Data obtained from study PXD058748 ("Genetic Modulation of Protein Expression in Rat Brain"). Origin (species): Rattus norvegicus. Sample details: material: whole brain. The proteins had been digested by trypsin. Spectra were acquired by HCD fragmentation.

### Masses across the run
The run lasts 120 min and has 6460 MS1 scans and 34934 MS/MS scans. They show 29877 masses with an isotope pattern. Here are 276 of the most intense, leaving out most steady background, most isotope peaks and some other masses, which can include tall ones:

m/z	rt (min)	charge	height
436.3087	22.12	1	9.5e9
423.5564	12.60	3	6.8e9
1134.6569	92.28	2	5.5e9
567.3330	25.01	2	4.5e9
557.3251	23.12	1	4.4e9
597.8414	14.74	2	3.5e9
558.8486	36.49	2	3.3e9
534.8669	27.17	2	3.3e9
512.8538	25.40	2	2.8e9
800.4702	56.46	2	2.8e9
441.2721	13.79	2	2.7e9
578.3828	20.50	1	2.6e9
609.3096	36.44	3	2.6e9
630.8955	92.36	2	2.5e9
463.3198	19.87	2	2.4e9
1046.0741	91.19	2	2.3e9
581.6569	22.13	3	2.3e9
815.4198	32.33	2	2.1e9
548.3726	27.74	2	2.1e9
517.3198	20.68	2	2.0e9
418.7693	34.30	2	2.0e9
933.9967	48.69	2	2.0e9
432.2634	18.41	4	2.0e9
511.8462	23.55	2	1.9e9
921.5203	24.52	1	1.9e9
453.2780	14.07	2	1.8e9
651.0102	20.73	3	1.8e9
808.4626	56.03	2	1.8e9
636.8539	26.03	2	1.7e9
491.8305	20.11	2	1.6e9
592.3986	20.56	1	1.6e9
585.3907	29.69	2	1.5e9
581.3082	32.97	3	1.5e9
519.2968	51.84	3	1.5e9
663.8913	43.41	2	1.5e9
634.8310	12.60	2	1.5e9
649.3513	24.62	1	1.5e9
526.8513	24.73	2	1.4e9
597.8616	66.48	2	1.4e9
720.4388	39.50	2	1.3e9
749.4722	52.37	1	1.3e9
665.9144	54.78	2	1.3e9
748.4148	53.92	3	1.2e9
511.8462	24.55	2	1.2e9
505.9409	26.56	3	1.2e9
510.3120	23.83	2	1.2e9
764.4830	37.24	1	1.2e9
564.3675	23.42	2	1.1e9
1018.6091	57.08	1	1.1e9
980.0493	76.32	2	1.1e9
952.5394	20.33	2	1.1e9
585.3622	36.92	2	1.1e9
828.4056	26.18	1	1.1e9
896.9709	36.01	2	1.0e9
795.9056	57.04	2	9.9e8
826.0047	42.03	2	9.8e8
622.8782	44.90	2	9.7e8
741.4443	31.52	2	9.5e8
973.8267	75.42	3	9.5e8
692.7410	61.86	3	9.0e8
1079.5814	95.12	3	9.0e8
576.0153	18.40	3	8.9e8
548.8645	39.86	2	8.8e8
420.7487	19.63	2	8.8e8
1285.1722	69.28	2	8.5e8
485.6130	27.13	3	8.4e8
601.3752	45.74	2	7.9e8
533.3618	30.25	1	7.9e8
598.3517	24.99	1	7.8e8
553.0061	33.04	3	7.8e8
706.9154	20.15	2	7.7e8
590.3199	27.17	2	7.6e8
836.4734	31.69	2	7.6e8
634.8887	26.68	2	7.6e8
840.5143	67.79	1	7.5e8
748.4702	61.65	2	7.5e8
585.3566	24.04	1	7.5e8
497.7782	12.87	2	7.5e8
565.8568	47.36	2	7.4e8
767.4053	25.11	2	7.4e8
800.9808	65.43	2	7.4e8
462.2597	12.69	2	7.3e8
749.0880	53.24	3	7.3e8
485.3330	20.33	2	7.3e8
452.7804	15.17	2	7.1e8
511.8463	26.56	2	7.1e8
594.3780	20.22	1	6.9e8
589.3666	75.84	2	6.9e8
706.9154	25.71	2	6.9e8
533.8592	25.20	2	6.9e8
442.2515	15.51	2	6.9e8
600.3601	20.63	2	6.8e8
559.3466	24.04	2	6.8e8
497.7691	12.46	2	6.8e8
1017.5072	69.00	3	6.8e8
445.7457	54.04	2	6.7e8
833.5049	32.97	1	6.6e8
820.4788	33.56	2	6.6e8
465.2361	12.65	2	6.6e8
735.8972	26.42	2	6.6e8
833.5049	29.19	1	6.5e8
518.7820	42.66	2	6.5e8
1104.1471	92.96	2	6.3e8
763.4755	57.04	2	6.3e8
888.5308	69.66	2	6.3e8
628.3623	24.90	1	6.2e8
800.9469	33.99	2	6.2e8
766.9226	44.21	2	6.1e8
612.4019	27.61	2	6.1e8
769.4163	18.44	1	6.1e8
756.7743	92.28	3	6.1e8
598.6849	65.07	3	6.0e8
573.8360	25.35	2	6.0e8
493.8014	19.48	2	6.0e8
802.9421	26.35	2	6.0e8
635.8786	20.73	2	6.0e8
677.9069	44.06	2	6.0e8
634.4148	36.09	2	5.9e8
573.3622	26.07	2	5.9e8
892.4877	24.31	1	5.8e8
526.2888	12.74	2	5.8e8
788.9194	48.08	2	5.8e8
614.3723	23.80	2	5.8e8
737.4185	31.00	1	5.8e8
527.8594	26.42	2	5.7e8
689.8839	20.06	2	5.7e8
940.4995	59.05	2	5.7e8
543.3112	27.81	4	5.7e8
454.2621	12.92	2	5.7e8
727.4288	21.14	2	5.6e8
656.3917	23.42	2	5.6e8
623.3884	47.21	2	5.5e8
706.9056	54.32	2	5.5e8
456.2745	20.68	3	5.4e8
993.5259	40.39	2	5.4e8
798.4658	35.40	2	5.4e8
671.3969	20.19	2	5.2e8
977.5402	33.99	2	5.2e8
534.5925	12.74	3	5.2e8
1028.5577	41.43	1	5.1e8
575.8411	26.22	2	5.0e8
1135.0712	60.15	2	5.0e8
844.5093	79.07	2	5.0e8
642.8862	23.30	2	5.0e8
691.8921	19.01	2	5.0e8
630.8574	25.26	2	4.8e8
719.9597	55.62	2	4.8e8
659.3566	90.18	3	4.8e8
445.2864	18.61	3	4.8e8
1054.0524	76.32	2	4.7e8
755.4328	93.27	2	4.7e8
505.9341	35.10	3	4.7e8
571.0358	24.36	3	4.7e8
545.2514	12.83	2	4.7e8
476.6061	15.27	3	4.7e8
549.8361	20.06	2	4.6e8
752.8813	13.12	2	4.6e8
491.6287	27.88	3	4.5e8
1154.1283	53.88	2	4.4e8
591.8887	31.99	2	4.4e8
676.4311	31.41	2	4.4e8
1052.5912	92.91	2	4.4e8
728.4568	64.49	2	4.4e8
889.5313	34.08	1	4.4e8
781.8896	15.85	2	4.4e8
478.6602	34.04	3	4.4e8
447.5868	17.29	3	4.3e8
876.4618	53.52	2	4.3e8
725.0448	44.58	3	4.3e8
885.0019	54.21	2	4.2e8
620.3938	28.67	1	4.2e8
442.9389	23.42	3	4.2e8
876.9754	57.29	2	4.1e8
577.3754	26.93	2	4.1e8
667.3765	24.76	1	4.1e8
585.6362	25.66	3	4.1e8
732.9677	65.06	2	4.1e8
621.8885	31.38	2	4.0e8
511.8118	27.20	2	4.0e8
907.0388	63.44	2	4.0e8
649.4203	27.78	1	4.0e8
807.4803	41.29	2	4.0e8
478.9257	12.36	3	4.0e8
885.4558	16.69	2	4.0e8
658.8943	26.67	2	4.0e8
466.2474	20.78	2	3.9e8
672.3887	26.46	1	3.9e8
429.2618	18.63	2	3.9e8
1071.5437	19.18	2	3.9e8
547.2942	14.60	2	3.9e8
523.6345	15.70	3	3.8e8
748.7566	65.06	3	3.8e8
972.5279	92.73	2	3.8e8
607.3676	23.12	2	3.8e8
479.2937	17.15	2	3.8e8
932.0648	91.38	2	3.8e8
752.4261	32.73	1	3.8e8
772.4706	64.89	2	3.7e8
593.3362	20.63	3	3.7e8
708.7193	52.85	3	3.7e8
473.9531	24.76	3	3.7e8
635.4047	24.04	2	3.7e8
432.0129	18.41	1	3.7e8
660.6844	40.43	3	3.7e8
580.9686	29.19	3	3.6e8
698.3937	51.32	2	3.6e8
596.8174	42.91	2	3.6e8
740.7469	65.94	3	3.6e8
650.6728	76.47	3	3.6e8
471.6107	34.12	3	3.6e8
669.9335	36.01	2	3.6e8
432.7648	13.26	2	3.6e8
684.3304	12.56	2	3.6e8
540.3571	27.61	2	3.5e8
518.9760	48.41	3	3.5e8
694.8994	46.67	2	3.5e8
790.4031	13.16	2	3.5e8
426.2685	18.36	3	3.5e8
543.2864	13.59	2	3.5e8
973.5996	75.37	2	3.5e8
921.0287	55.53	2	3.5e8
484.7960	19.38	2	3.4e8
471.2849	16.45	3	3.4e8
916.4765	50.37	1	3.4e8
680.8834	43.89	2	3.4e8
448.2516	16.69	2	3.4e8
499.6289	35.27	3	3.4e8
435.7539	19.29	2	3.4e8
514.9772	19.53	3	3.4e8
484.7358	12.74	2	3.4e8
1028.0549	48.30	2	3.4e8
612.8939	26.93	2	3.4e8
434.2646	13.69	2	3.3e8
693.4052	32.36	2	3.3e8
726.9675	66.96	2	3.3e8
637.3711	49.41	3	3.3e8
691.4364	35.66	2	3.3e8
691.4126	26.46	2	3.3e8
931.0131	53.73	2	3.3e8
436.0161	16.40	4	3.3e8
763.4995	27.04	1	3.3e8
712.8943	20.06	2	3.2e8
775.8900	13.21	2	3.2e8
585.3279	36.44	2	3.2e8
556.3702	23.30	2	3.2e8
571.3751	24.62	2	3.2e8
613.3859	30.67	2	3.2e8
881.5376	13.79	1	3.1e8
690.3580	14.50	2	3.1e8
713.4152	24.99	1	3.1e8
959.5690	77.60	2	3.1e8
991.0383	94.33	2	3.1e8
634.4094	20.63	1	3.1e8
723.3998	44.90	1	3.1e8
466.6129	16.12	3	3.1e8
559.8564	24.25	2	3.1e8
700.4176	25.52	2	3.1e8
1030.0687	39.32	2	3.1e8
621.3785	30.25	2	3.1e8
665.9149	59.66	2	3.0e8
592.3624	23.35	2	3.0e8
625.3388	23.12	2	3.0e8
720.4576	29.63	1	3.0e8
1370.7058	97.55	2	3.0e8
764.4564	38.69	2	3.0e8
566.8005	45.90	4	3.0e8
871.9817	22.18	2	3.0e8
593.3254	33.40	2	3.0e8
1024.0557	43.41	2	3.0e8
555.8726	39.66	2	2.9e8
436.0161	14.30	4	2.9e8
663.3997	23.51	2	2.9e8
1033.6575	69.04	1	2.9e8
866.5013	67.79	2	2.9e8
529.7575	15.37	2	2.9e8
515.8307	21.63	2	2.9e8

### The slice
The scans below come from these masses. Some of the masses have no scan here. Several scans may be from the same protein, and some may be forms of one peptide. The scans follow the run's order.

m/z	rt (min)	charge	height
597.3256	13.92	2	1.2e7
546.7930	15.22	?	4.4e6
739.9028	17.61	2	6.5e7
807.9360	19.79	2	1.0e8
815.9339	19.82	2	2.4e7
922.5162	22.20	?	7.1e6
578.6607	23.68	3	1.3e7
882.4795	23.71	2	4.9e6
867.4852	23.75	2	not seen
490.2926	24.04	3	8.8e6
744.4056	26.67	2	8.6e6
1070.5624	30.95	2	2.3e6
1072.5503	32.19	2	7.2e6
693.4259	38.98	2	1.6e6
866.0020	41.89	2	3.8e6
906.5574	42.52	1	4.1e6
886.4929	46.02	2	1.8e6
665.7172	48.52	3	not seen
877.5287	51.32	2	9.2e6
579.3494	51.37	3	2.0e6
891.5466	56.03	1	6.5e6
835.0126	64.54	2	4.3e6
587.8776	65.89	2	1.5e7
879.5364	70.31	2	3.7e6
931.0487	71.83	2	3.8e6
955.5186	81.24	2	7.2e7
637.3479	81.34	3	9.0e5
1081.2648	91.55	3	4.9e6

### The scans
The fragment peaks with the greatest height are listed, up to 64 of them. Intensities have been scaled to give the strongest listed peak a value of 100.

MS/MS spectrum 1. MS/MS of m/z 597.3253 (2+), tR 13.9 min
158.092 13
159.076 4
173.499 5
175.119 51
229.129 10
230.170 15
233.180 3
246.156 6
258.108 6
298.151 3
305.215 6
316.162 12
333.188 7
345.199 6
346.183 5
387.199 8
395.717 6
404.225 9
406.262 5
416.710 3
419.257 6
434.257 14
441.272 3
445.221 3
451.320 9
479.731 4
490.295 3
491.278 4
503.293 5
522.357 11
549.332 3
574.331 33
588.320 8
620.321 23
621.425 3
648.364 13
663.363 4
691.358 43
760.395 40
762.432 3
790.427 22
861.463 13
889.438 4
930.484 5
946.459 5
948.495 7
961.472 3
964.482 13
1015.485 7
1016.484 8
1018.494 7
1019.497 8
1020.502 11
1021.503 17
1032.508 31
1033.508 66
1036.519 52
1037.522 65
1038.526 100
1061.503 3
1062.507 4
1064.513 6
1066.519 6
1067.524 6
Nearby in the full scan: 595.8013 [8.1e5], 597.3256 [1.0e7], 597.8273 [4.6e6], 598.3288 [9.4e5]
Proposed sequence: [TMTpro]-EGEAVASAR
Reliability: 99%
Peak labels: 175.119 [y1 +R]; 246.156 [y2 +A]; 333.188 [y3 +S]; 404.225 [y4 +A]; 503.293 [y5 +V]; 574.331 [y6 +A]; 760.395 [y8 +GE]; 434.257 [b1 +[TMTpro]-E]; 491.278 [b2 +G]; 620.321 [b3 +E]; 691.358 [b4 +A]; 790.427 [b5 +V]; 861.463 [b6 +A]; 948.495 [b7 +S]; 158.092 [y1-17]; 229.129 [y2-17]; 316.162 [y3-17]; 387.199 [y4-17]; 930.484 [b7-18]; 406.262 [a1]; 663.363 [a4]; 762.432 [a5]; 588.320 [prec-18(2+)]; 258.108 [internal GEA]; 305.215 [intact tag]

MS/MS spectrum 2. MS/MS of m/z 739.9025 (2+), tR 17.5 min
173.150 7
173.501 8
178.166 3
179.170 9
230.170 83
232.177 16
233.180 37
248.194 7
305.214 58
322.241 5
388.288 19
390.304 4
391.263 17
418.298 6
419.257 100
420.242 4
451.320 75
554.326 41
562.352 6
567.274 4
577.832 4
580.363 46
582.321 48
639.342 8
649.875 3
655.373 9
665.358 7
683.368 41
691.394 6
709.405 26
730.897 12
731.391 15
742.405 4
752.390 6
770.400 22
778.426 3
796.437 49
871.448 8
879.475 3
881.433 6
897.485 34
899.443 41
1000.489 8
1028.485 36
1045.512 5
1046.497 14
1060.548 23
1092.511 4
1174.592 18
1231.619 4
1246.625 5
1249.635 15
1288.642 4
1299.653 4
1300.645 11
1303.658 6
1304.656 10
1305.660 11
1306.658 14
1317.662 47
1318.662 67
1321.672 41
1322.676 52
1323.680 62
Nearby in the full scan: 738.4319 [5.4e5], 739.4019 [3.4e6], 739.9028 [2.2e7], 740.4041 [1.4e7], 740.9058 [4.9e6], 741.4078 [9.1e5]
Proposed sequence: [TMTpro]-YQSSEEK[TMTpro]
Reliability: 35%
Peak labels: 451.320 [y1 +K[TMTpro]]; 580.363 [y2 +E]; 709.405 [y3 +E]; 796.437 [y4 +S]; 683.368 [b3 +[TMTpro]-YQS]; 770.400 [b4 +S]; 899.443 [b5 +E]; 1028.485 [b6 +E]; 562.352 [y2-18]; 691.394 [y3-18]; 778.426 [y4-18]; 665.358 [b3-18]; 752.390 [b4-18]; 881.433 [b5-18]; 655.373 [a3]; 742.405 [a4]; 871.448 [a5]; 1000.489 [a6]; 730.897 [prec-18(2+)]; 731.391 [prec-17(2+)]; 305.214 [intact tag]

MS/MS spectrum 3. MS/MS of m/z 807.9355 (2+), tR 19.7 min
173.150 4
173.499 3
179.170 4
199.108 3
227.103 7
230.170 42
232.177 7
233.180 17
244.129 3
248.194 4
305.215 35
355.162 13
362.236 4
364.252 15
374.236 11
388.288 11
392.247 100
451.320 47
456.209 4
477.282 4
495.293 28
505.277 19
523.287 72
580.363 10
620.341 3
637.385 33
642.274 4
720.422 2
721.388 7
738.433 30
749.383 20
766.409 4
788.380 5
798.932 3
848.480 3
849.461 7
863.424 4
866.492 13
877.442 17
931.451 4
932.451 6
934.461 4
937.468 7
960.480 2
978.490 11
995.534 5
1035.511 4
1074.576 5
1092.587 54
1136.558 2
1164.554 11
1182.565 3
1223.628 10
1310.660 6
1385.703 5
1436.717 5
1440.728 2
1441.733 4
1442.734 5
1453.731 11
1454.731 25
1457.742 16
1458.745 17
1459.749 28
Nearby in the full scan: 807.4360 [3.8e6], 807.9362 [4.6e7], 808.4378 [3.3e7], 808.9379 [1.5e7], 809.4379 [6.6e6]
Proposed sequence: [TMTpro]-SMPEQTGEK[TMTpro]
Reliability: 99%
Peak labels: 451.320 [y1 +K[TMTpro]]; 580.363 [y2 +E]; 637.385 [y3 +G]; 738.433 [y4 +T]; 866.492 [y5 +Q]; 995.534 [y6 +E]; 1092.587 [y7 +P]; 1223.628 [y8 +M]; 392.247 [b1 +[TMTpro]-S]; 523.287 [b2 +M]; 620.341 [b3 +P]; 749.383 [b4 +E]; 877.442 [b5 +Q]; 978.490 [b6 +T]; 1035.511 [b7 +G]; 1164.554 [b8 +E]; 720.422 [y4-18]; 848.480 [y5-18]; 849.461 [y5-17]; 1074.576 [y7-18]; 505.277 [b2-18]; 960.480 [b6-18]; 364.252 [a1]; 495.293 [a2]; 721.388 [a4]; 1136.558 [a8]; 798.932 [prec-18(2+)]; 199.108 [internal PE-28]; 227.103 [internal PE]; 355.162 [internal PEQ]; 456.209 [internal PEQT]; 642.274 [internal PEQTGE]; 305.215 [intact tag]

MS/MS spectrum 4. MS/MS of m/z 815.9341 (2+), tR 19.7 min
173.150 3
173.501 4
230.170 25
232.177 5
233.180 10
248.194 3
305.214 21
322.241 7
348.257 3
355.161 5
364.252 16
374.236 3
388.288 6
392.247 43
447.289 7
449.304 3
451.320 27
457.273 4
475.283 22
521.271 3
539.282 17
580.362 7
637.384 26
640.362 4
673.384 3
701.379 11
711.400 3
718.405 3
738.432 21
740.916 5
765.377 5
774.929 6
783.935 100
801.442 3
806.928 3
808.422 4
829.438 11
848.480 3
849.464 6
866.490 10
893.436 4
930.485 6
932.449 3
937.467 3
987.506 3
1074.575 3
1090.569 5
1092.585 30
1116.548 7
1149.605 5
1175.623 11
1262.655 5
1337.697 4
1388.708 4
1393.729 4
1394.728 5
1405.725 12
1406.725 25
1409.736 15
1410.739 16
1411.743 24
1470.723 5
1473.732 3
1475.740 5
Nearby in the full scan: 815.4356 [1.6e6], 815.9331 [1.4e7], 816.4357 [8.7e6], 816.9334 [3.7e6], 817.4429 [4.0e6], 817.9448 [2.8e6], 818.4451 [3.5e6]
Against scan 3, this peptide measures about 16.00 Da heavier. Shared peaks include that scan's b1, y1, y2, y3, y4, y5 and y7. Shifted by that mass: scan 3's b2 to 539.282, b4 to 765.377, b5 to 893.436.
Proposed sequence: [TMTpro]-SM[Oxidation]PEQTGEK[TMTpro]
Reliability: 99%
Peak labels: 451.320 [y1 +K[TMTpro]]; 580.362 [y2 +E]; 637.384 [y3 +G]; 738.432 [y4 +T]; 866.490 [y5 +Q]; 1092.585 [y7 +PE]; 392.247 [b1 +[TMTpro]-S]; 539.282 [b2 +M[Oxidation]]; 765.377 [b4 +PE]; 893.436 [b5 +Q]; 848.480 [y5-18]; 849.464 [y5-17]; 1074.575 [y7-18]; 1175.623 [y8-64]; 475.283 [b2-64]; 521.271 [b2-18]; 701.379 [b4-64]; 829.438 [b5-64]; 930.485 [b6-64]; 987.506 [b7-64]; 1116.548 [b8-64]; 364.252 [a1]; 783.935 [prec-64(2+)]; 806.928 [prec-18(2+)]; 355.161 [internal PEQ]; 305.214 [intact tag]

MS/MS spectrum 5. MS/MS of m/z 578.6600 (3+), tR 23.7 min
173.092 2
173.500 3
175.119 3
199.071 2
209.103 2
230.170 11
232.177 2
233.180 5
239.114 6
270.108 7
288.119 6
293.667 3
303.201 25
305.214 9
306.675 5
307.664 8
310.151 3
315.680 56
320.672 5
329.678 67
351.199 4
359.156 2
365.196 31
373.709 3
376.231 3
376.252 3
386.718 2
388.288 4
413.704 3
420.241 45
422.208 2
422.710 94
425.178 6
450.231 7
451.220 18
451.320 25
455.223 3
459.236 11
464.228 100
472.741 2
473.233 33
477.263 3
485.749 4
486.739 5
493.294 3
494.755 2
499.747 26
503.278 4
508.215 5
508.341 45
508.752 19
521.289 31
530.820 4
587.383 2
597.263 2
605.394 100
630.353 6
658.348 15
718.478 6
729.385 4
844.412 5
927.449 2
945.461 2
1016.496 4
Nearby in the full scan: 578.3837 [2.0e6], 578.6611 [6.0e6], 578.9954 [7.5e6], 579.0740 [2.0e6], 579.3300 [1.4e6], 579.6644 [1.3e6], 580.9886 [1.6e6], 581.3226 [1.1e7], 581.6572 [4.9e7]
Proposed sequence: [TMTpro]-DTHADTALPGK[TMTpro]
Reliability: 99%
Peak labels: 451.320 [y1 +K[TMTpro]]; 508.341 [y2 +G]; 605.394 [y3 +P]; 303.201 [y3(2+)]; 718.478 [y4 +L]; 420.241 [b1 +[TMTpro]-D]; 521.289 [b2 +T]; 658.348 [b3 +H]; 329.678 [b3(2+)]; 729.385 [b4 +A]; 365.196 [b4(2+)]; 844.412 [b5 +D]; 422.710 [b5(2+)]; 945.461 [b6 +T]; 473.233 [b6(2+)]; 1016.496 [b7 +A]; 508.752 [b7(2+)]; 587.383 [y3-18]; 503.278 [b2-18]; 320.672 [b3-18(2+)]; 413.704 [b5-18(2+)]; 927.449 [b6-18]; 464.228 [b6-18(2+)]; 499.747 [b7-18(2+)]; 493.294 [a2]; 630.353 [a3]; 173.092 [internal TA]; 209.103 [internal HA]; 239.114 [internal TH]; 270.108 [internal ADT-18]; 288.119 [internal ADT]; 310.151 [internal THA]; 359.156 [internal ADTA]; 425.178 [internal THAD]; 305.214 [intact tag]

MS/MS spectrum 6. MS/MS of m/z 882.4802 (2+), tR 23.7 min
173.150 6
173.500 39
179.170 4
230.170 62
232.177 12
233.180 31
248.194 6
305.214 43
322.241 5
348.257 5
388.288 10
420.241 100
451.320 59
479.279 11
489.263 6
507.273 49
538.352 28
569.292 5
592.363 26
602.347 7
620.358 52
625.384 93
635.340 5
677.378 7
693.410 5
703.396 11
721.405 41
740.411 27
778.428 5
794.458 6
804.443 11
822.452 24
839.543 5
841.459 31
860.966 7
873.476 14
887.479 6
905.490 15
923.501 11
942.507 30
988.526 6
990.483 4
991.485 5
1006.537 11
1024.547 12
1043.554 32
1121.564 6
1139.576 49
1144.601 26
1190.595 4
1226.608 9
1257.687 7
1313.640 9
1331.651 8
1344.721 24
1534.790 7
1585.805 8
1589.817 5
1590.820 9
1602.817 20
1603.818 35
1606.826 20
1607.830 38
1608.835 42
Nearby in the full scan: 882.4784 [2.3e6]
Proposed sequence: [TMTpro]-DSLTTTTDSSK[TMTpro]
Reliability: 99%
Peak labels: 451.320 [y1 +K[TMTpro]]; 538.352 [y2 +S]; 625.384 [y3 +S]; 740.411 [y4 +D]; 841.459 [y5 +T]; 942.507 [y6 +T]; 1043.554 [y7 +T]; 1144.601 [y8 +T]; 1257.687 [y9 +L]; 1344.721 [y10 +S]; 420.241 [b1 +[TMTpro]-D]; 507.273 [b2 +S]; 620.358 [b3 +L]; 721.405 [b4 +T]; 822.452 [b5 +T]; 923.501 [b6 +T]; 1024.547 [b7 +T]; 1139.576 [b8 +D]; 1226.608 [b9 +S]; 1313.640 [b10 +S]; 489.263 [b2-18]; 602.347 [b3-18]; 703.396 [b4-18]; 804.443 [b5-18]; 905.490 [b6-18]; 1006.537 [b7-18]; 1121.564 [b8-18]; 479.279 [a2]; 592.363 [a3]; 693.410 [a4]; 794.458 [a5]; 873.476 [prec-18(2+)]; 305.214 [intact tag]

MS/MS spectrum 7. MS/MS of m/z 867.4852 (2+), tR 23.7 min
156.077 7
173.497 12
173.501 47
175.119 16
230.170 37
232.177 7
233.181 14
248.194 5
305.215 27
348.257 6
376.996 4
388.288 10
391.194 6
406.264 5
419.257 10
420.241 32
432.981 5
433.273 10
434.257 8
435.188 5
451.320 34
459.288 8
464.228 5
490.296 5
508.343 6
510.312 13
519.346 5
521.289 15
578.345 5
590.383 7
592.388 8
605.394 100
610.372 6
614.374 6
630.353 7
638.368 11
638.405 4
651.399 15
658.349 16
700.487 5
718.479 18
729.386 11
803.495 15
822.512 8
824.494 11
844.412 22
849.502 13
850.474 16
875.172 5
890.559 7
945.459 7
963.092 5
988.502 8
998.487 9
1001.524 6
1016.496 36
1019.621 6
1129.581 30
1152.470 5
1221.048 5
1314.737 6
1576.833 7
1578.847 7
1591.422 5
The same neutral mass as scan 5, in a different charge state and at about the same time. Recurring here: scan 5's b4, b5, b6, b7, y1, y2, y3 and y4.
Proposed sequence: [TMTpro]-DTHADTALPGK[TMTpro]
Reliability: 99%
Peak labels: 451.320 [y1 +K[TMTpro]]; 508.343 [y2 +G]; 605.394 [y3 +P]; 718.479 [y4 +L]; 890.559 [y6 +TA]; 1314.737 [y10]; 420.241 [b1 +[TMTpro]-D]; 521.289 [b2 +T]; 658.349 [b3 +H]; 729.386 [b4 +A]; 844.412 [b5 +D]; 945.459 [b6 +T]; 1016.496 [b7 +A]; 1129.581 [b8 +L]; 464.228 [b6-18(2+)]; 998.487 [b7-18]; 630.353 [a3]; 988.502 [a7]; 305.215 [intact tag]

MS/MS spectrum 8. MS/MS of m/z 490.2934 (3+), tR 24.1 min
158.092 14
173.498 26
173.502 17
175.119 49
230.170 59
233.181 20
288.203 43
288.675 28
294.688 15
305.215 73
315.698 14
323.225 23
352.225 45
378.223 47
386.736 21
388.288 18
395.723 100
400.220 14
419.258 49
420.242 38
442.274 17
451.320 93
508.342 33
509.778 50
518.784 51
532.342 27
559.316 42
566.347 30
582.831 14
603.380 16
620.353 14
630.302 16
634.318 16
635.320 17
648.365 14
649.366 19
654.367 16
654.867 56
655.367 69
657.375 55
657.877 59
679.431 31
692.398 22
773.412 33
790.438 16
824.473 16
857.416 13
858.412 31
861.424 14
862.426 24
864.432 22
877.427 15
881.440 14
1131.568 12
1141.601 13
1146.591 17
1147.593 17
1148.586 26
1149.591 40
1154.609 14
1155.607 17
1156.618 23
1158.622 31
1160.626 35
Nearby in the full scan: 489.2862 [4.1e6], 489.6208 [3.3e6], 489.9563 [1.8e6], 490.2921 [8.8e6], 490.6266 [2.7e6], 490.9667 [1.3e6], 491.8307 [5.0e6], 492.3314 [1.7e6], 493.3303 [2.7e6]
Proposed sequence: [TMTpro]-DRVDLDK[TMTpro]
Reliability: 95%
Peak labels: 451.320 [y1 +K[TMTpro]]; 566.347 [y2 +D]; 679.431 [y3 +L]; 420.242 [b1 +[TMTpro]-D]; 288.675 [b2(2+) +R]; 790.438 [b4 +VD]; 395.723 [b4(2+)]; 509.778 [b6(2+) +LD]; 559.316 [b2-17]; 773.412 [b4-17]; 305.215 [intact tag]

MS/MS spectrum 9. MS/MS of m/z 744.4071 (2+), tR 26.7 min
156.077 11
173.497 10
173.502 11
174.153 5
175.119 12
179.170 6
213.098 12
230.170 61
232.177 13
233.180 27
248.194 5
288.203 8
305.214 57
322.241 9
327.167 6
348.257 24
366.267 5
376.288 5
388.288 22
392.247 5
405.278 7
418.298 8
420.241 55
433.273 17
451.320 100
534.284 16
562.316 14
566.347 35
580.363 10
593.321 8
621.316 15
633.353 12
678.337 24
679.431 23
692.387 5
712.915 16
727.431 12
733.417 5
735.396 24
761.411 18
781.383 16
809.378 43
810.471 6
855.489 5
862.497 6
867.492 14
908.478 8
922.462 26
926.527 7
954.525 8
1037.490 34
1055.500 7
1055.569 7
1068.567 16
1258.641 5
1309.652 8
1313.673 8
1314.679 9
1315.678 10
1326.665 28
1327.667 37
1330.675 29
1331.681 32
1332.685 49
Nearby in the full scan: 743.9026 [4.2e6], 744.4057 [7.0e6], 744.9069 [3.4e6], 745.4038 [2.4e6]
Proposed sequence: [TMTpro]-DNSGMIDK[TMTpro]
Reliability: 99%
Peak labels: 451.320 [y1 +K[TMTpro]]; 566.347 [y2 +D]; 679.431 [y3 +I]; 810.471 [y4 +M]; 867.492 [y5 +G]; 954.525 [y6 +S]; 1068.567 [y7 +N]; 420.241 [b1 +[TMTpro]-D]; 534.284 [b2 +N]; 621.316 [b3 +S]; 678.337 [b4 +G]; 809.378 [b5 +M]; 922.462 [b6 +I]; 1037.490 [b7 +D]; 392.247 [a1]; 593.321 [a3]; 781.383 [a5]; 735.396 [prec-18(2+)]; 305.214 [intact tag]

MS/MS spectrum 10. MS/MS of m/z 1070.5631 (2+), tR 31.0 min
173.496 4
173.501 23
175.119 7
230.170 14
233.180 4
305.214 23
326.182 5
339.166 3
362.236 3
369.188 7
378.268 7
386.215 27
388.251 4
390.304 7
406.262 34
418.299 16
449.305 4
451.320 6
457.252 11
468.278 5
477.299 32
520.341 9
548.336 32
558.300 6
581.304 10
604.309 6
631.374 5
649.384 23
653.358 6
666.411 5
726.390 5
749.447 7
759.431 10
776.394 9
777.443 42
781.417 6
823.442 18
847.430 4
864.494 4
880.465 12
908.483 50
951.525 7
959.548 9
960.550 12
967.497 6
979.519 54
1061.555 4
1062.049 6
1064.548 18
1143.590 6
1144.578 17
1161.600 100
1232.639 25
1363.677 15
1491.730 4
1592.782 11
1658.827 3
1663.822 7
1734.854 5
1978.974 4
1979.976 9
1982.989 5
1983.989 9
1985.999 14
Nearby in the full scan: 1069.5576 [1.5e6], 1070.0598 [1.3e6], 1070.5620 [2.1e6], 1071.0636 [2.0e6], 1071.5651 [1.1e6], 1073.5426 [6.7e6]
Proposed sequence: [TMTpro]-TAATQMAPPSGPPATAPGGR
Reliability: 99%
Peak labels: 175.119 [y1 +R]; 386.215 [y4 +PGG]; 457.252 [y5 +A]; 558.300 [y6 +T]; 726.390 [y8 +PA]; 823.442 [y9 +P]; 880.465 [y10 +G]; 967.497 [y11 +S]; 1064.548 [y12 +P]; 1161.600 [y13 +P]; 581.304 [y13(2+)]; 1232.639 [y14 +A]; 1363.677 [y15 +M]; 1491.730 [y16 +Q]; 1592.782 [y17 +T]; 1663.822 [y18 +A]; 1734.854 [y19 +A]; 406.262 [b1 +[TMTpro]-T]; 477.299 [b2 +A]; 548.336 [b3 +A]; 649.384 [b4 +T]; 777.443 [b5 +Q]; 908.483 [b6 +M]; 979.519 [b7 +A]; 369.188 [y4-17]; 1143.590 [y13-18]; 1144.578 [y13-17]; 631.374 [b4-18]; 759.431 [b5-18]; 378.268 [a1]; 449.305 [a2]; 520.341 [a3]; 749.447 [a5]; 951.525 [a7]; 1061.555 [prec-18(2+)]; 1062.049 [prec-17(2+)]; 339.166 [internal PPSG]; 305.214 [intact tag]

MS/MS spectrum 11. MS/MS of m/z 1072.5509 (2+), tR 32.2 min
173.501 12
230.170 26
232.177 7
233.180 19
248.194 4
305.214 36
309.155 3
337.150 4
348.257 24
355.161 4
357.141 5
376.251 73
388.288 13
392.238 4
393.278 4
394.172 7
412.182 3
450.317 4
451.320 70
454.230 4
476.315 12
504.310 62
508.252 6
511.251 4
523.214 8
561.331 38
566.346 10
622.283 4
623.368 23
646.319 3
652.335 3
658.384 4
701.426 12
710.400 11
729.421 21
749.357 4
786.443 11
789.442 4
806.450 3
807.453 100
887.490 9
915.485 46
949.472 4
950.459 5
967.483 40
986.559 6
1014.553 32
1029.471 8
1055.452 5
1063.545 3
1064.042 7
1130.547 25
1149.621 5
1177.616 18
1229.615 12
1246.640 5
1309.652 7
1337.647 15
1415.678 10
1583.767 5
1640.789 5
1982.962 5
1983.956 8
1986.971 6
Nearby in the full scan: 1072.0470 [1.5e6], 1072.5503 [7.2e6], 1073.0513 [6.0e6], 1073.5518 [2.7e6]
Proposed sequence: [TMTpro]-AQGPAGEVYC[Carbamidomethyl]PSGDK[TMTpro]
Reliability: 99%
Peak labels: 451.320 [y1 +K[TMTpro]]; 566.346 [y2 +D]; 623.368 [y3 +G]; 710.400 [y4 +S]; 807.453 [y5 +P]; 967.483 [y6 +C[Carbamidomethyl]]; 1130.547 [y7 +Y]; 1229.615 [y8 +V]; 1415.678 [y10 +GE]; 1583.767 [y12 +PA]; 1640.789 [y13 +G]; 376.251 [b1 +[TMTpro]-A]; 504.310 [b2 +Q]; 561.331 [b3 +G]; 658.384 [b4 +P]; 729.421 [b5 +A]; 786.443 [b6 +G]; 915.485 [b7 +E]; 1014.553 [b8 +V]; 1177.616 [b9 +Y]; 1337.647 [b10 +C[Carbamidomethyl]]; 789.442 [y5-18]; 949.472 [y6-18]; 950.459 [y6-17]; 348.257 [a1]; 476.315 [a2]; 701.426 [a5]; 887.490 [a7]; 986.559 [a8]; 1149.621 [a9]; 1309.652 [a10]; 1063.545 [prec-18(2+)]; 1064.042 [prec-17(2+)]; 355.161 [internal PAGE]; 357.141 [internal PSGD]; 454.230 [internal PAGEV]; 305.214 [intact tag]

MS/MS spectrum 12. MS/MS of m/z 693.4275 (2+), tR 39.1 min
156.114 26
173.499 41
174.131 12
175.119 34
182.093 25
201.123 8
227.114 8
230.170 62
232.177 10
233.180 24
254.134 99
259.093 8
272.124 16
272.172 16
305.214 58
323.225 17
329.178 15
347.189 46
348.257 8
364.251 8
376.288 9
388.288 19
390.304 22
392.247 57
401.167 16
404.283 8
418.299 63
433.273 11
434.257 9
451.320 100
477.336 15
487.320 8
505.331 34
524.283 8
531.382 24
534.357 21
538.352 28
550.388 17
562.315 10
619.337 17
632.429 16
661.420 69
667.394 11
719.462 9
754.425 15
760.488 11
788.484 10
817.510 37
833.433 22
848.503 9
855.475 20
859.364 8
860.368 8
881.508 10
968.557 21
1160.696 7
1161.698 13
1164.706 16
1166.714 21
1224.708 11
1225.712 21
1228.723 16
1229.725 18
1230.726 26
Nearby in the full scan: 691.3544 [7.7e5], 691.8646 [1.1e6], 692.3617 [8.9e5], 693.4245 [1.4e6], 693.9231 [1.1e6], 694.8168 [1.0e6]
Proposed sequence: [TMTpro]-LLTSESK[TMTpro]
Reliability: 99%
Peak labels: 451.320 [y1 +K[TMTpro]]; 538.352 [y2 +S]; 667.394 [y3 +E]; 754.425 [y4 +S]; 855.475 [y5 +T]; 968.557 [y6 +L]; 418.299 [b1 +[TMTpro]-L]; 531.382 [b2 +L]; 632.429 [b3 +T]; 719.462 [b4 +S]; 848.503 [b5 +E]; 390.304 [a1]; 305.214 [intact tag]

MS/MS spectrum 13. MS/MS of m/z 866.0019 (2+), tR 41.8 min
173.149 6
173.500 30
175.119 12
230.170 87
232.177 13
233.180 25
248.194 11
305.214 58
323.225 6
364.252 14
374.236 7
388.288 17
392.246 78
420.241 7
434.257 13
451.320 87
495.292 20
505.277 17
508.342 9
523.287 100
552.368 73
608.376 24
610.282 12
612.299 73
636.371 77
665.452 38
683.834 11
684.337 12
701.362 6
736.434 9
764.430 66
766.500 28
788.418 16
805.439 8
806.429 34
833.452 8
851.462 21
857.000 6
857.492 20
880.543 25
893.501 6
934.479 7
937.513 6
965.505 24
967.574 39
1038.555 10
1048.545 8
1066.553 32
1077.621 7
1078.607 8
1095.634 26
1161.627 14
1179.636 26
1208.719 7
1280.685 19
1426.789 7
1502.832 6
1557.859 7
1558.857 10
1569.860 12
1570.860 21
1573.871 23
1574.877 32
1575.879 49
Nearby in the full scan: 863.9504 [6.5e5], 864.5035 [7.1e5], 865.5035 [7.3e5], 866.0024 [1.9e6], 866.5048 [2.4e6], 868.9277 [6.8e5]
Proposed sequence: [TMTpro]-SMIQSNTLTK[TMTpro]
Reliability: 99%
Peak labels: 451.320 [y1 +K[TMTpro]]; 552.368 [y2 +T]; 665.452 [y3 +L]; 766.500 [y4 +T]; 880.543 [y5 +N]; 967.574 [y6 +S]; 1095.634 [y7 +Q]; 1208.719 [y8 +I]; 392.246 [b1 +[TMTpro]-S]; 523.287 [b2 +M]; 636.371 [b3 +I]; 764.430 [b4 +Q]; 851.462 [b5 +S]; 965.505 [b6 +N]; 1066.553 [b7 +T]; 1179.636 [b8 +L]; 1280.685 [b9 +T]; 1077.621 [y7-18]; 1078.607 [y7-17]; 505.277 [b2-18]; 833.452 [b5-18]; 1048.545 [b7-18]; 1161.627 [b8-18]; 364.252 [a1]; 495.292 [a2]; 608.376 [a3]; 736.434 [a4]; 937.513 [a6]; 1038.555 [a7]; 857.000 [prec-18(2+)]; 857.492 [prec-17(2+)]; 305.214 [intact tag]

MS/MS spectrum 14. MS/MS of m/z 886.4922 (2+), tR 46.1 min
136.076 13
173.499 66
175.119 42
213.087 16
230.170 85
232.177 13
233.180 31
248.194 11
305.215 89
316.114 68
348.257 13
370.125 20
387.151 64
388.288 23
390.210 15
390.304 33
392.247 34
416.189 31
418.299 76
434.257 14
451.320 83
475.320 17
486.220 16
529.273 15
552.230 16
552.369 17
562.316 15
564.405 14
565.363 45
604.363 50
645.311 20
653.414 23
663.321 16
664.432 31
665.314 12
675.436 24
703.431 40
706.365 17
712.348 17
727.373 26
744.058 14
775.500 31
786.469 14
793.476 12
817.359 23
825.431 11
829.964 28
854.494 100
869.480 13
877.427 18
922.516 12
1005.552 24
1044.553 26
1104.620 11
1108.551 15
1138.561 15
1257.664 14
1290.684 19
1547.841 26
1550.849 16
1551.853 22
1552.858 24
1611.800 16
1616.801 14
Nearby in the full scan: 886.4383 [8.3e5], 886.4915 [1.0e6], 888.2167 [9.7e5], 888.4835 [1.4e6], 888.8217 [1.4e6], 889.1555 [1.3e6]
Proposed sequence: [TMTpro]-LGEVM[Oxidation]EEVNK[TMTpro]
Reliability: 99%
Peak labels: 451.320 [y1 +K[TMTpro]]; 565.363 [y2 +N]; 664.432 [y3 +V]; 793.476 [y4 +E]; 922.516 [y5 +E]; 418.299 [b1 +[TMTpro]-L]; 475.320 [b2 +G]; 604.363 [b3 +E]; 703.431 [b4 +V]; 1108.551 [b7 +M[Oxidation]EE]; 1005.552 [y6-64]; 1104.620 [y7-64]; 1290.684 [y9-64]; 786.469 [b5-64]; 1044.553 [b7-64]; 1257.664 [b9-64]; 390.304 [a1]; 675.436 [a4]; 854.494 [prec-64(2+)]; 305.215 [intact tag]

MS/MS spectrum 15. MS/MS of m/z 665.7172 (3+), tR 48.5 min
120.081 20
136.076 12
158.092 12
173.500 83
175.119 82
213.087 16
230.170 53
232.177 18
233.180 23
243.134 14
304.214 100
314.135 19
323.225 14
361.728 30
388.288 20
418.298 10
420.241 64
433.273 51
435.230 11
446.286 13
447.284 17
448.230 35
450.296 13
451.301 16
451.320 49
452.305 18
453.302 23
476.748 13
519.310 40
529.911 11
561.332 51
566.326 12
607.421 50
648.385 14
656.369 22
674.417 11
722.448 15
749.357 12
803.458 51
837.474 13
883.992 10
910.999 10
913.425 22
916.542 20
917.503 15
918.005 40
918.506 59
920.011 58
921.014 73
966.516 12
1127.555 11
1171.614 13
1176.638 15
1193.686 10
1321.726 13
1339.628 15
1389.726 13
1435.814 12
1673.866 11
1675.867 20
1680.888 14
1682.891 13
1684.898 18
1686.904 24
Proposed sequence: [TMTpro]-QQLELLEDDK[TMTpro]R
Reliability: 99%
Peak labels: 175.119 [y1 +R]; 607.421 [y2 +K[TMTpro]]; 304.214 [y2(2+)]; 722.448 [y3 +D]; 361.728 [y3(2+)]; 837.474 [y4 +D]; 966.516 [y5 +E]; 1321.726 [y8 +ELL]; 433.273 [b1 +[TMTpro]-Q]; 561.332 [b2 +Q]; 674.417 [b3 +L]; 803.458 [b4 +E]; 916.542 [b5 +L]; 158.092 [y1-17]

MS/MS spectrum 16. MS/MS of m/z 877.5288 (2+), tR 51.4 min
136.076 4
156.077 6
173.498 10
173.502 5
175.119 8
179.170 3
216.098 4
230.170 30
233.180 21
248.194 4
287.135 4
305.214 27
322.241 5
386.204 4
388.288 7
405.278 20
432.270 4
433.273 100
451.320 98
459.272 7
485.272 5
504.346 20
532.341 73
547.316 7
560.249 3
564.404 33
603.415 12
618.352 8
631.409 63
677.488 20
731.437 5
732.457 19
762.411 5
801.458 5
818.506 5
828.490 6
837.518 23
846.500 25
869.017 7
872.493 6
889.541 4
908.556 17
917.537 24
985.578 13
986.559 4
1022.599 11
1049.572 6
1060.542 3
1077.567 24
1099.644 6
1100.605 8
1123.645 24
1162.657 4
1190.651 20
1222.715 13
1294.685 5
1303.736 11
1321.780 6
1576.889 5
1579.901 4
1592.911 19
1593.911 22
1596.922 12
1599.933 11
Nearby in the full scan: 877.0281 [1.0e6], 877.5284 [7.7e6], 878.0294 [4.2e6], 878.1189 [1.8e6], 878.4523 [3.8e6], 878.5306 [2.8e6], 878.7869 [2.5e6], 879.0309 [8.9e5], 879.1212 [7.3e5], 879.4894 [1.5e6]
Proposed sequence: [TMTpro]-QVVTNAC[Carbamidomethyl]LIK[TMTpro]
Reliability: 99%
Peak labels: 451.320 [y1 +K[TMTpro]]; 564.404 [y2 +I]; 677.488 [y3 +L]; 837.518 [y4 +C[Carbamidomethyl]]; 908.556 [y5 +A]; 1022.599 [y6 +N]; 1123.645 [y7 +T]; 1222.715 [y8 +V]; 1321.780 [y9 +V]; 433.273 [b1 +[TMTpro]-Q]; 532.341 [b2 +V]; 631.409 [b3 +V]; 732.457 [b4 +T]; 846.500 [b5 +N]; 917.537 [b6 +A]; 1077.567 [b7 +C[Carbamidomethyl]]; 1190.651 [b8 +L]; 1303.736 [b9 +I]; 828.490 [b5-18]; 1060.542 [b7-17]; 405.278 [a1]; 504.346 [a2]; 603.415 [a3]; 818.506 [a5]; 889.541 [a6]; 1049.572 [a7]; 1162.657 [a8]; 869.017 [prec-17(2+)]; 216.098 [internal TN]; 287.135 [internal TNA]; 386.204 [internal VTNA]; 305.214 [intact tag]
Apparently also in the isolation window: [TMTpro]-NQALNTDNYGHDLASVQALQR [z=3] - 175.119 [y1]; 547.316 [b2]; 618.352 [b3]; 731.437 [b4]; 801.458 [y7]; 872.493 [y8]; 985.578 [y9]; 1100.605 [y10]; 1294.685 [y12]

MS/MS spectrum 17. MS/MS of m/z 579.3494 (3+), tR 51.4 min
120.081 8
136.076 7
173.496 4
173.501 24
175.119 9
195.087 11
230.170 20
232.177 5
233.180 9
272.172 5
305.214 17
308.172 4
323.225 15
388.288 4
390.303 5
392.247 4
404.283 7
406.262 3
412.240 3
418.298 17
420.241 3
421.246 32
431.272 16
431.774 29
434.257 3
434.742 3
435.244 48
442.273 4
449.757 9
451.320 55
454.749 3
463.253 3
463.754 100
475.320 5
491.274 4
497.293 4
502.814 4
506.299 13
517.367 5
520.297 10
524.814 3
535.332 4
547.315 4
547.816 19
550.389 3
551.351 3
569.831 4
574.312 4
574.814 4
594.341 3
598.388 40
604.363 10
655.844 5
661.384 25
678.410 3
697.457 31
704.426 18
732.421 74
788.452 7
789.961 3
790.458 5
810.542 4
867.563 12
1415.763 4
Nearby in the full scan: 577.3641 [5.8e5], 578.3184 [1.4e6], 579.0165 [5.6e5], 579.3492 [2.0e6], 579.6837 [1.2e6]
Proposed sequence: [TMTpro]-IGEGAHGIVFK[TMTpro]
Reliability: 99%
Peak labels: 451.320 [y1 +K[TMTpro]]; 598.388 [y2 +F]; 697.457 [y3 +V]; 810.542 [y4 +I]; 867.563 [y5 +G]; 502.814 [y6(2+) +H]; 421.246 [y9(3+) +EGA]; 418.298 [b1 +[TMTpro]-I]; 475.320 [b2 +G]; 604.363 [b3 +E]; 661.384 [b4 +G]; 732.421 [b5 +A]; 435.244 [b6(2+) +H]; 463.754 [b7(2+) +G]; 520.297 [b8(2+) +I]; 569.831 [b9(2+) +V]; 454.749 [b7-18(2+)]; 390.303 [a1]; 704.426 [a5]; 195.087 [internal HG]; 308.172 [internal HGI]; 120.081 [immonium F]; 305.214 [intact tag]

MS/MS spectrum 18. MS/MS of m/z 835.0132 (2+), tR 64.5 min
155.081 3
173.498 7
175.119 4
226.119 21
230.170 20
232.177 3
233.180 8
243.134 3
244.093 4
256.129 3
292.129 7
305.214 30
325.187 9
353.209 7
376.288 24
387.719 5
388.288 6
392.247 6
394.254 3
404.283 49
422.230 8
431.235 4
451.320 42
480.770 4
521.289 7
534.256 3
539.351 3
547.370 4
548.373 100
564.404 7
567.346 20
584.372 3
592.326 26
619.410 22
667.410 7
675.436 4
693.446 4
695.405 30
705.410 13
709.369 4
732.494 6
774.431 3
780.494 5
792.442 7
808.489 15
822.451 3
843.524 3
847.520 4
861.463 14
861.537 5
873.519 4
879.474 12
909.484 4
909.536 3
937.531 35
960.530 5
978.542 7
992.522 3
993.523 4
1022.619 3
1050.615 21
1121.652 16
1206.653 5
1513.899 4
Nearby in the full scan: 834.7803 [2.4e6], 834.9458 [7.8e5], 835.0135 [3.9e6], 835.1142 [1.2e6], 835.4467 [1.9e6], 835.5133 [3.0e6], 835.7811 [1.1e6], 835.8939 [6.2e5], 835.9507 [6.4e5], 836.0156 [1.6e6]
Proposed sequence: [TMTpro]-VYQIELAPK[TMTpro]
Reliability: 99%
Peak labels: 451.320 [y1 +K[TMTpro]]; 548.373 [y2 +P]; 619.410 [y3 +A]; 732.494 [y4 +L]; 861.537 [y5 +E]; 404.283 [b1 +[TMTpro]-V]; 567.346 [b2 +Y]; 695.405 [b3 +Q]; 808.489 [b4 +I]; 937.531 [b5 +E]; 1050.615 [b6 +L]; 1121.652 [b7 +A]; 843.524 [y5-18]; 376.288 [a1]; 539.351 [a2]; 667.410 [a3]; 780.494 [a4]; 909.536 [a5]; 1022.619 [a6]; 243.134 [internal IE]; 292.129 [internal YQ]; 534.256 [internal YQIE]; 305.214 [intact tag]

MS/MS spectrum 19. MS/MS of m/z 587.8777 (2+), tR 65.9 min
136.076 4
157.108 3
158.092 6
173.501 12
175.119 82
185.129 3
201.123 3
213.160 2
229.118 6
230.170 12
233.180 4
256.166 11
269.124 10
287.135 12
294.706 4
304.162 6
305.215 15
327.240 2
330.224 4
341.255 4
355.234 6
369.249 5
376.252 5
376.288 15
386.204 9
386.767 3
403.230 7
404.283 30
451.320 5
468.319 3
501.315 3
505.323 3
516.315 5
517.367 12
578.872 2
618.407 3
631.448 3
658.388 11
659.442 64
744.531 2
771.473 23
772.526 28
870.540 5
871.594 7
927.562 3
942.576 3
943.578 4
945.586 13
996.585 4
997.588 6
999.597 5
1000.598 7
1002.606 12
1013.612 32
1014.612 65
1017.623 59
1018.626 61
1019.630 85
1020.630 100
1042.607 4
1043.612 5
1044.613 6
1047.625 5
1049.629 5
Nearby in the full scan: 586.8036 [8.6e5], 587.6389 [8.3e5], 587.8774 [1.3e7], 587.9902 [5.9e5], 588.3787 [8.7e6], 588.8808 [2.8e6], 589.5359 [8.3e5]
Proposed sequence: [TMTpro]-VLAAIVER
Reliability: 99%
Peak labels: 175.119 [y1 +R]; 304.162 [y2 +E]; 403.230 [y3 +V]; 516.315 [y4 +I]; 658.388 [y6 +AA]; 771.473 [y7 +L]; 404.283 [b1 +[TMTpro]-V]; 517.367 [b2 +L]; 659.442 [b4 +AA]; 772.526 [b5 +I]; 871.594 [b6 +V]; 157.108 [y1-18]; 158.092 [y1-17]; 287.135 [y2-17]; 386.204 [y3-17]; 376.288 [a1]; 631.448 [a4]; 744.531 [a5]; 578.872 [prec-18(2+)]; 256.166 [internal LAA]; 355.234 [internal AAIV]; 369.249 [internal LAAI]; 305.215 [intact tag]

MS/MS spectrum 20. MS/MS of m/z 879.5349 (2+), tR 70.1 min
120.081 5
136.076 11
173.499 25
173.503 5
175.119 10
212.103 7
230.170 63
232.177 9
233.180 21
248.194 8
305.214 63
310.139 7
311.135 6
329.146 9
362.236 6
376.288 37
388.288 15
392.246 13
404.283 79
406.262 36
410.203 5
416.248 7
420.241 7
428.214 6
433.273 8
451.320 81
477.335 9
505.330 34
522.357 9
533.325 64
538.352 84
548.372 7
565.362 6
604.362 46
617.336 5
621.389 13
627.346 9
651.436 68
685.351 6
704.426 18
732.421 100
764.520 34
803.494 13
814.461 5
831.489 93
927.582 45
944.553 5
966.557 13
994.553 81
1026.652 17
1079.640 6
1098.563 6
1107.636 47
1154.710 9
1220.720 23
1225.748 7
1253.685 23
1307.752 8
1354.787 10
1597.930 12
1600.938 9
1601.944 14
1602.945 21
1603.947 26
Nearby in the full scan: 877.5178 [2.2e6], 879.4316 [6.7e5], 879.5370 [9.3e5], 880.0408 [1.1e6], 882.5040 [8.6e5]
Proposed sequence: [TMTpro]-VEAQVYILSK[TMTpro]
Reliability: 99%
Peak labels: 451.320 [y1 +K[TMTpro]]; 538.352 [y2 +S]; 651.436 [y3 +L]; 764.520 [y4 +I]; 927.582 [y5 +Y]; 1026.652 [y6 +V]; 1154.710 [y7 +Q]; 1225.748 [y8 +A]; 1354.787 [y9 +E]; 404.283 [b1 +[TMTpro]-V]; 533.325 [b2 +E]; 604.362 [b3 +A]; 732.421 [b4 +Q]; 831.489 [b5 +V]; 994.553 [b6 +Y]; 1107.636 [b7 +I]; 1220.720 [b8 +L]; 1307.752 [b9 +S]; 814.461 [b5-17]; 376.288 [a1]; 505.330 [a2]; 704.426 [a4]; 803.494 [a5]; 966.557 [a6]; 1079.640 [a7]; 311.135 [internal EAQ-18]; 329.146 [internal EAQ]; 428.214 [internal EAQV]; 136.076 [immonium Y]; 305.214 [intact tag]

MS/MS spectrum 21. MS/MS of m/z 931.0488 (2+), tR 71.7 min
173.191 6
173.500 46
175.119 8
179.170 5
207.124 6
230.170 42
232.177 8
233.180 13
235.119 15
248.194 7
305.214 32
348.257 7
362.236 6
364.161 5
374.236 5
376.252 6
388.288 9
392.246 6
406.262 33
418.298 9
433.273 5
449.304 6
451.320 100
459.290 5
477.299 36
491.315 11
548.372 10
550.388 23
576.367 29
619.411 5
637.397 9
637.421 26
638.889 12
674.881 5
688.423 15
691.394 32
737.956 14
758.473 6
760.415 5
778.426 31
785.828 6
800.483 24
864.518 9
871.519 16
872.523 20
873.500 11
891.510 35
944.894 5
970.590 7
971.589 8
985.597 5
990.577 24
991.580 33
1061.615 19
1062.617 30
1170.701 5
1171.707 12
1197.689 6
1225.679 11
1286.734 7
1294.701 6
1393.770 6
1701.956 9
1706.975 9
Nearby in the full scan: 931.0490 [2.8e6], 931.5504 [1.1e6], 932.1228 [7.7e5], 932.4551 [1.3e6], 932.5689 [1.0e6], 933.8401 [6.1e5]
Proposed sequence: [TMTpro]-TAVDSLVAYSVK[TMTpro]
Reliability: 99%
Peak labels: 451.320 [y1 +K[TMTpro]]; 550.388 [y2 +V]; 637.421 [y3 +S]; 800.483 [y4 +Y]; 871.519 [y5 +A]; 970.590 [y6 +V]; 1170.701 [y8 +SL]; 406.262 [b1 +[TMTpro]-T]; 477.299 [b2 +A]; 576.367 [b3 +V]; 691.394 [b4 +D]; 778.426 [b5 +S]; 891.510 [b6 +L]; 990.577 [b7 +V]; 1061.615 [b8 +A]; 619.411 [y3-18]; 459.290 [b2-18]; 760.415 [b5-18]; 873.500 [b6-18]; 449.304 [a2]; 548.372 [a3]; 305.214 [intact tag]; 971.589 [y6 M+1]

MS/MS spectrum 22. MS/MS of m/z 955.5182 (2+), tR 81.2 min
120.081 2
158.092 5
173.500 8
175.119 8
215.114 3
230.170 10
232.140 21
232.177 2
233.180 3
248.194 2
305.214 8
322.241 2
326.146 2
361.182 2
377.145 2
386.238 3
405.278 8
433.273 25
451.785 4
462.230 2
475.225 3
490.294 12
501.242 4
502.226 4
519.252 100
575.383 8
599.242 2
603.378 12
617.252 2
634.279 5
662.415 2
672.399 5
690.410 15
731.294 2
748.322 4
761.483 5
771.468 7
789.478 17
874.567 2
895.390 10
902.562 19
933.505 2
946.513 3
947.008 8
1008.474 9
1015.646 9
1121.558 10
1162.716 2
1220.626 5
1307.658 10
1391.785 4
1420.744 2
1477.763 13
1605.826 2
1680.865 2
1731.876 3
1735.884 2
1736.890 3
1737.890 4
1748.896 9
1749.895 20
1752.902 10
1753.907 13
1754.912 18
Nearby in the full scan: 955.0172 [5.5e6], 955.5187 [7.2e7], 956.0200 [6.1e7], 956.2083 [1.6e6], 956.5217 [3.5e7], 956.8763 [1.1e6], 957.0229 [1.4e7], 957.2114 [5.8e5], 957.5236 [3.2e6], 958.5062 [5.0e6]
Proposed sequence: [TMTpro]-QGLSVLLFNDGTEGR
Reliability: 99%
Peak labels: 175.119 [y1 +R]; 232.140 [y2 +G]; 361.182 [y3 +E]; 462.230 [y4 +T]; 519.252 [y5 +G]; 634.279 [y6 +D]; 748.322 [y7 +N]; 895.390 [y8 +F]; 1008.474 [y9 +L]; 1121.558 [y10 +L]; 1220.626 [y11 +V]; 1307.658 [y12 +S]; 1420.744 [y13 +L]; 1477.763 [y14 +G]; 433.273 [b1 +[TMTpro]-Q]; 490.294 [b2 +G]; 603.378 [b3 +L]; 690.410 [b4 +S]; 789.478 [b5 +V]; 902.562 [b6 +L]; 1015.646 [b7 +L]; 1162.716 [b8 +F]; 1391.785 [b10 +ND]; 158.092 [y1-17]; 215.114 [y2-17]; 501.242 [y5-18]; 502.226 [y5-17]; 617.252 [y6-17]; 731.294 [y7-17]; 672.399 [b4-18]; 771.468 [b5-18]; 405.278 [a1]; 575.383 [a3]; 662.415 [a4]; 761.483 [a5]; 874.567 [a6]; 946.513 [prec-18(2+)]; 947.008 [prec-17(2+)]; 377.145 [internal FND]; 120.081 [immonium F]; 305.214 [intact tag]

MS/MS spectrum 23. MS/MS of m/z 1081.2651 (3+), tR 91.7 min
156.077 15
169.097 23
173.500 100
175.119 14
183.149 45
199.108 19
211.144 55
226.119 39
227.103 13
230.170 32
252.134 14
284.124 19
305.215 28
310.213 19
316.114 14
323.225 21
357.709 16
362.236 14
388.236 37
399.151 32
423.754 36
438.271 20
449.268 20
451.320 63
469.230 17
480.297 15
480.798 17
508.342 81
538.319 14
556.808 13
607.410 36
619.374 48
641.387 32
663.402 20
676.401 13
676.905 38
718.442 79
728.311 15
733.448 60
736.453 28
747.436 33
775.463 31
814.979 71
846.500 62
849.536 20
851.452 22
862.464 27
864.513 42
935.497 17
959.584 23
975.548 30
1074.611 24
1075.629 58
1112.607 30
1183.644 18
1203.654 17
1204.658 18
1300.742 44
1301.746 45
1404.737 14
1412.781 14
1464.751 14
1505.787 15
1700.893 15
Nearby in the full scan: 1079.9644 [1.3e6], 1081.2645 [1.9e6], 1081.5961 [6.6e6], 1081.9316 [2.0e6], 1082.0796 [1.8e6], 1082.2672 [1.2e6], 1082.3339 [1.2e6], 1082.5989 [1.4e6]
Proposed sequence: [TMTpro]-GSGLVGALDEAETPLVQPQPELEVGK[TMTpro]
Reliability: 99%
Peak labels: 451.320 [y1 +K[TMTpro]]; 508.342 [y2 +G]; 607.410 [y3 +V]; 736.453 [y4 +E]; 849.536 [y5 +L]; 1075.629 [y7 +PE]; 538.319 [y7(2+)]; 1300.742 [y9 +PQ]; 362.236 [b1 +[TMTpro]-G]; 449.268 [b2 +S]; 619.374 [b4 +GL]; 718.442 [b5 +V]; 775.463 [b6 +G]; 846.500 [b7 +A]; 959.584 [b8 +L]; 1074.611 [b9 +D]; 1203.654 [b10 +E]; 975.548 [y15-18(2+)]; 310.213 [internal PLV]; 316.114 [internal DEA]; 438.271 [internal PLVQ]; 469.230 [internal PELE]; 305.215 [intact tag]; 1204.658 [b10 M+1]; 1301.746 [y9 M+1]

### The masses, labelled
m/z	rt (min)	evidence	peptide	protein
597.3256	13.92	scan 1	[TMTpro]-EGEAVASAR	Evi5l
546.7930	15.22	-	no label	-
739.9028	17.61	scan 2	[TMTpro]-YQSSEEK[TMTpro] (only a guess)	Shtn1, if the peptide is right
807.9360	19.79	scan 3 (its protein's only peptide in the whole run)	[TMTpro]-SMPEQTGEK[TMTpro]	Rpl30 (rests on one peptide)
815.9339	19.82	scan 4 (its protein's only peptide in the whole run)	[TMTpro]-SM[Oxidation]PEQTGEK[TMTpro]	Rpl30 (rests on one peptide)
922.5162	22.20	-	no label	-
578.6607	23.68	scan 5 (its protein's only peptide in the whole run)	[TMTpro]-DTHADTALPGK[TMTpro]	Tmpo (rests on one peptide)
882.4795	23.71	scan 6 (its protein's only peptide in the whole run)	[TMTpro]-DSLTTTTDSSK[TMTpro]	Pcm1 (rests on one peptide)
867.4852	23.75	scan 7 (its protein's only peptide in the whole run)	[TMTpro]-DTHADTALPGK[TMTpro]	Tmpo (rests on one peptide)
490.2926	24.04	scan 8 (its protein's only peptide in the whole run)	[TMTpro]-DRVDLDK[TMTpro]	Cd48 (rests on one peptide)
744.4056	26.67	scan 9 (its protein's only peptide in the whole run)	[TMTpro]-DNSGMIDK[TMTpro]	Pdcd6 (rests on one peptide)
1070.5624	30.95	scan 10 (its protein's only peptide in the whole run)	[TMTpro]-TAATQMAPPSGPPATAPGGR	Mapk8ip1 (rests on one peptide)
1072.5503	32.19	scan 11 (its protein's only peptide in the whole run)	[TMTpro]-AQGPAGEVYC[Carbamidomethyl]PSGDK[TMTpro]	Irf2bp1 (rests on one peptide)
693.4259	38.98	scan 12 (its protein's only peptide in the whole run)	[TMTpro]-LLTSESK[TMTpro]	Tbc1d1 (rests on one peptide)
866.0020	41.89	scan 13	[TMTpro]-SMIQSNTLTK[TMTpro]	Cdc42bpb
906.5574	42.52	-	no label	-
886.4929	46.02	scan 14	[TMTpro]-LGEVM[Oxidation]EEVNK[TMTpro]	Shtn1
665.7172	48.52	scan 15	[TMTpro]-QQLELLEDDK[TMTpro]R	Shtn1
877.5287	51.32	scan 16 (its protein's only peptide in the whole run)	[TMTpro]-QVVTNAC[Carbamidomethyl]LIK[TMTpro]	Prmt8 (rests on one peptide)
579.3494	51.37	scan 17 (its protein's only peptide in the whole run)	[TMTpro]-IGEGAHGIVFK[TMTpro]	Cdk20 (rests on one peptide)
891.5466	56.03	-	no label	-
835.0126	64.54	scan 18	[TMTpro]-VYQIELAPK[TMTpro]	Cdc42bpb
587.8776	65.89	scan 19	[TMTpro]-VLAAIVER	Pgm3
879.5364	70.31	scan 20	[TMTpro]-VEAQVYILSK[TMTpro]	Tufm
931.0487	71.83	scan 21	[TMTpro]-TAVDSLVAYSVK[TMTpro]	Ckap4
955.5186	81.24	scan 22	[TMTpro]-QGLSVLLFNDGTEGR	Pgm3
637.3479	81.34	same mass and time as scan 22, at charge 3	[TMTpro]-QGLSVLLFNDGTEGR	Pgm3
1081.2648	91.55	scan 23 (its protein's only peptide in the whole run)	[TMTpro]-GSGLVGALDEAETPLVQPQPELEVGK[TMTpro]	Cacna1e (rests on one peptide)

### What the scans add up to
- Scans 13 and 18: 2 peptides of Serine/threonine-protein kinase MRCK beta (Cdc42bpb, Q7TT49). These scans cover residues 417-426 and 1282-1290 of its 1713 residues.
- Scans 14 and 15: 2 peptides of Shootin-1 (Shtn1, A0MZ67). These scans cover residues 172-181 and 308-318 of its 633 residues. Scan 2 may belong here too.
- Scans 19 and 22: 2 peptides of Phosphoacetylglucosamine mutase (Pgm3, A6I1U8). These scans cover residues 105-112 and 230-244 of its 552 residues.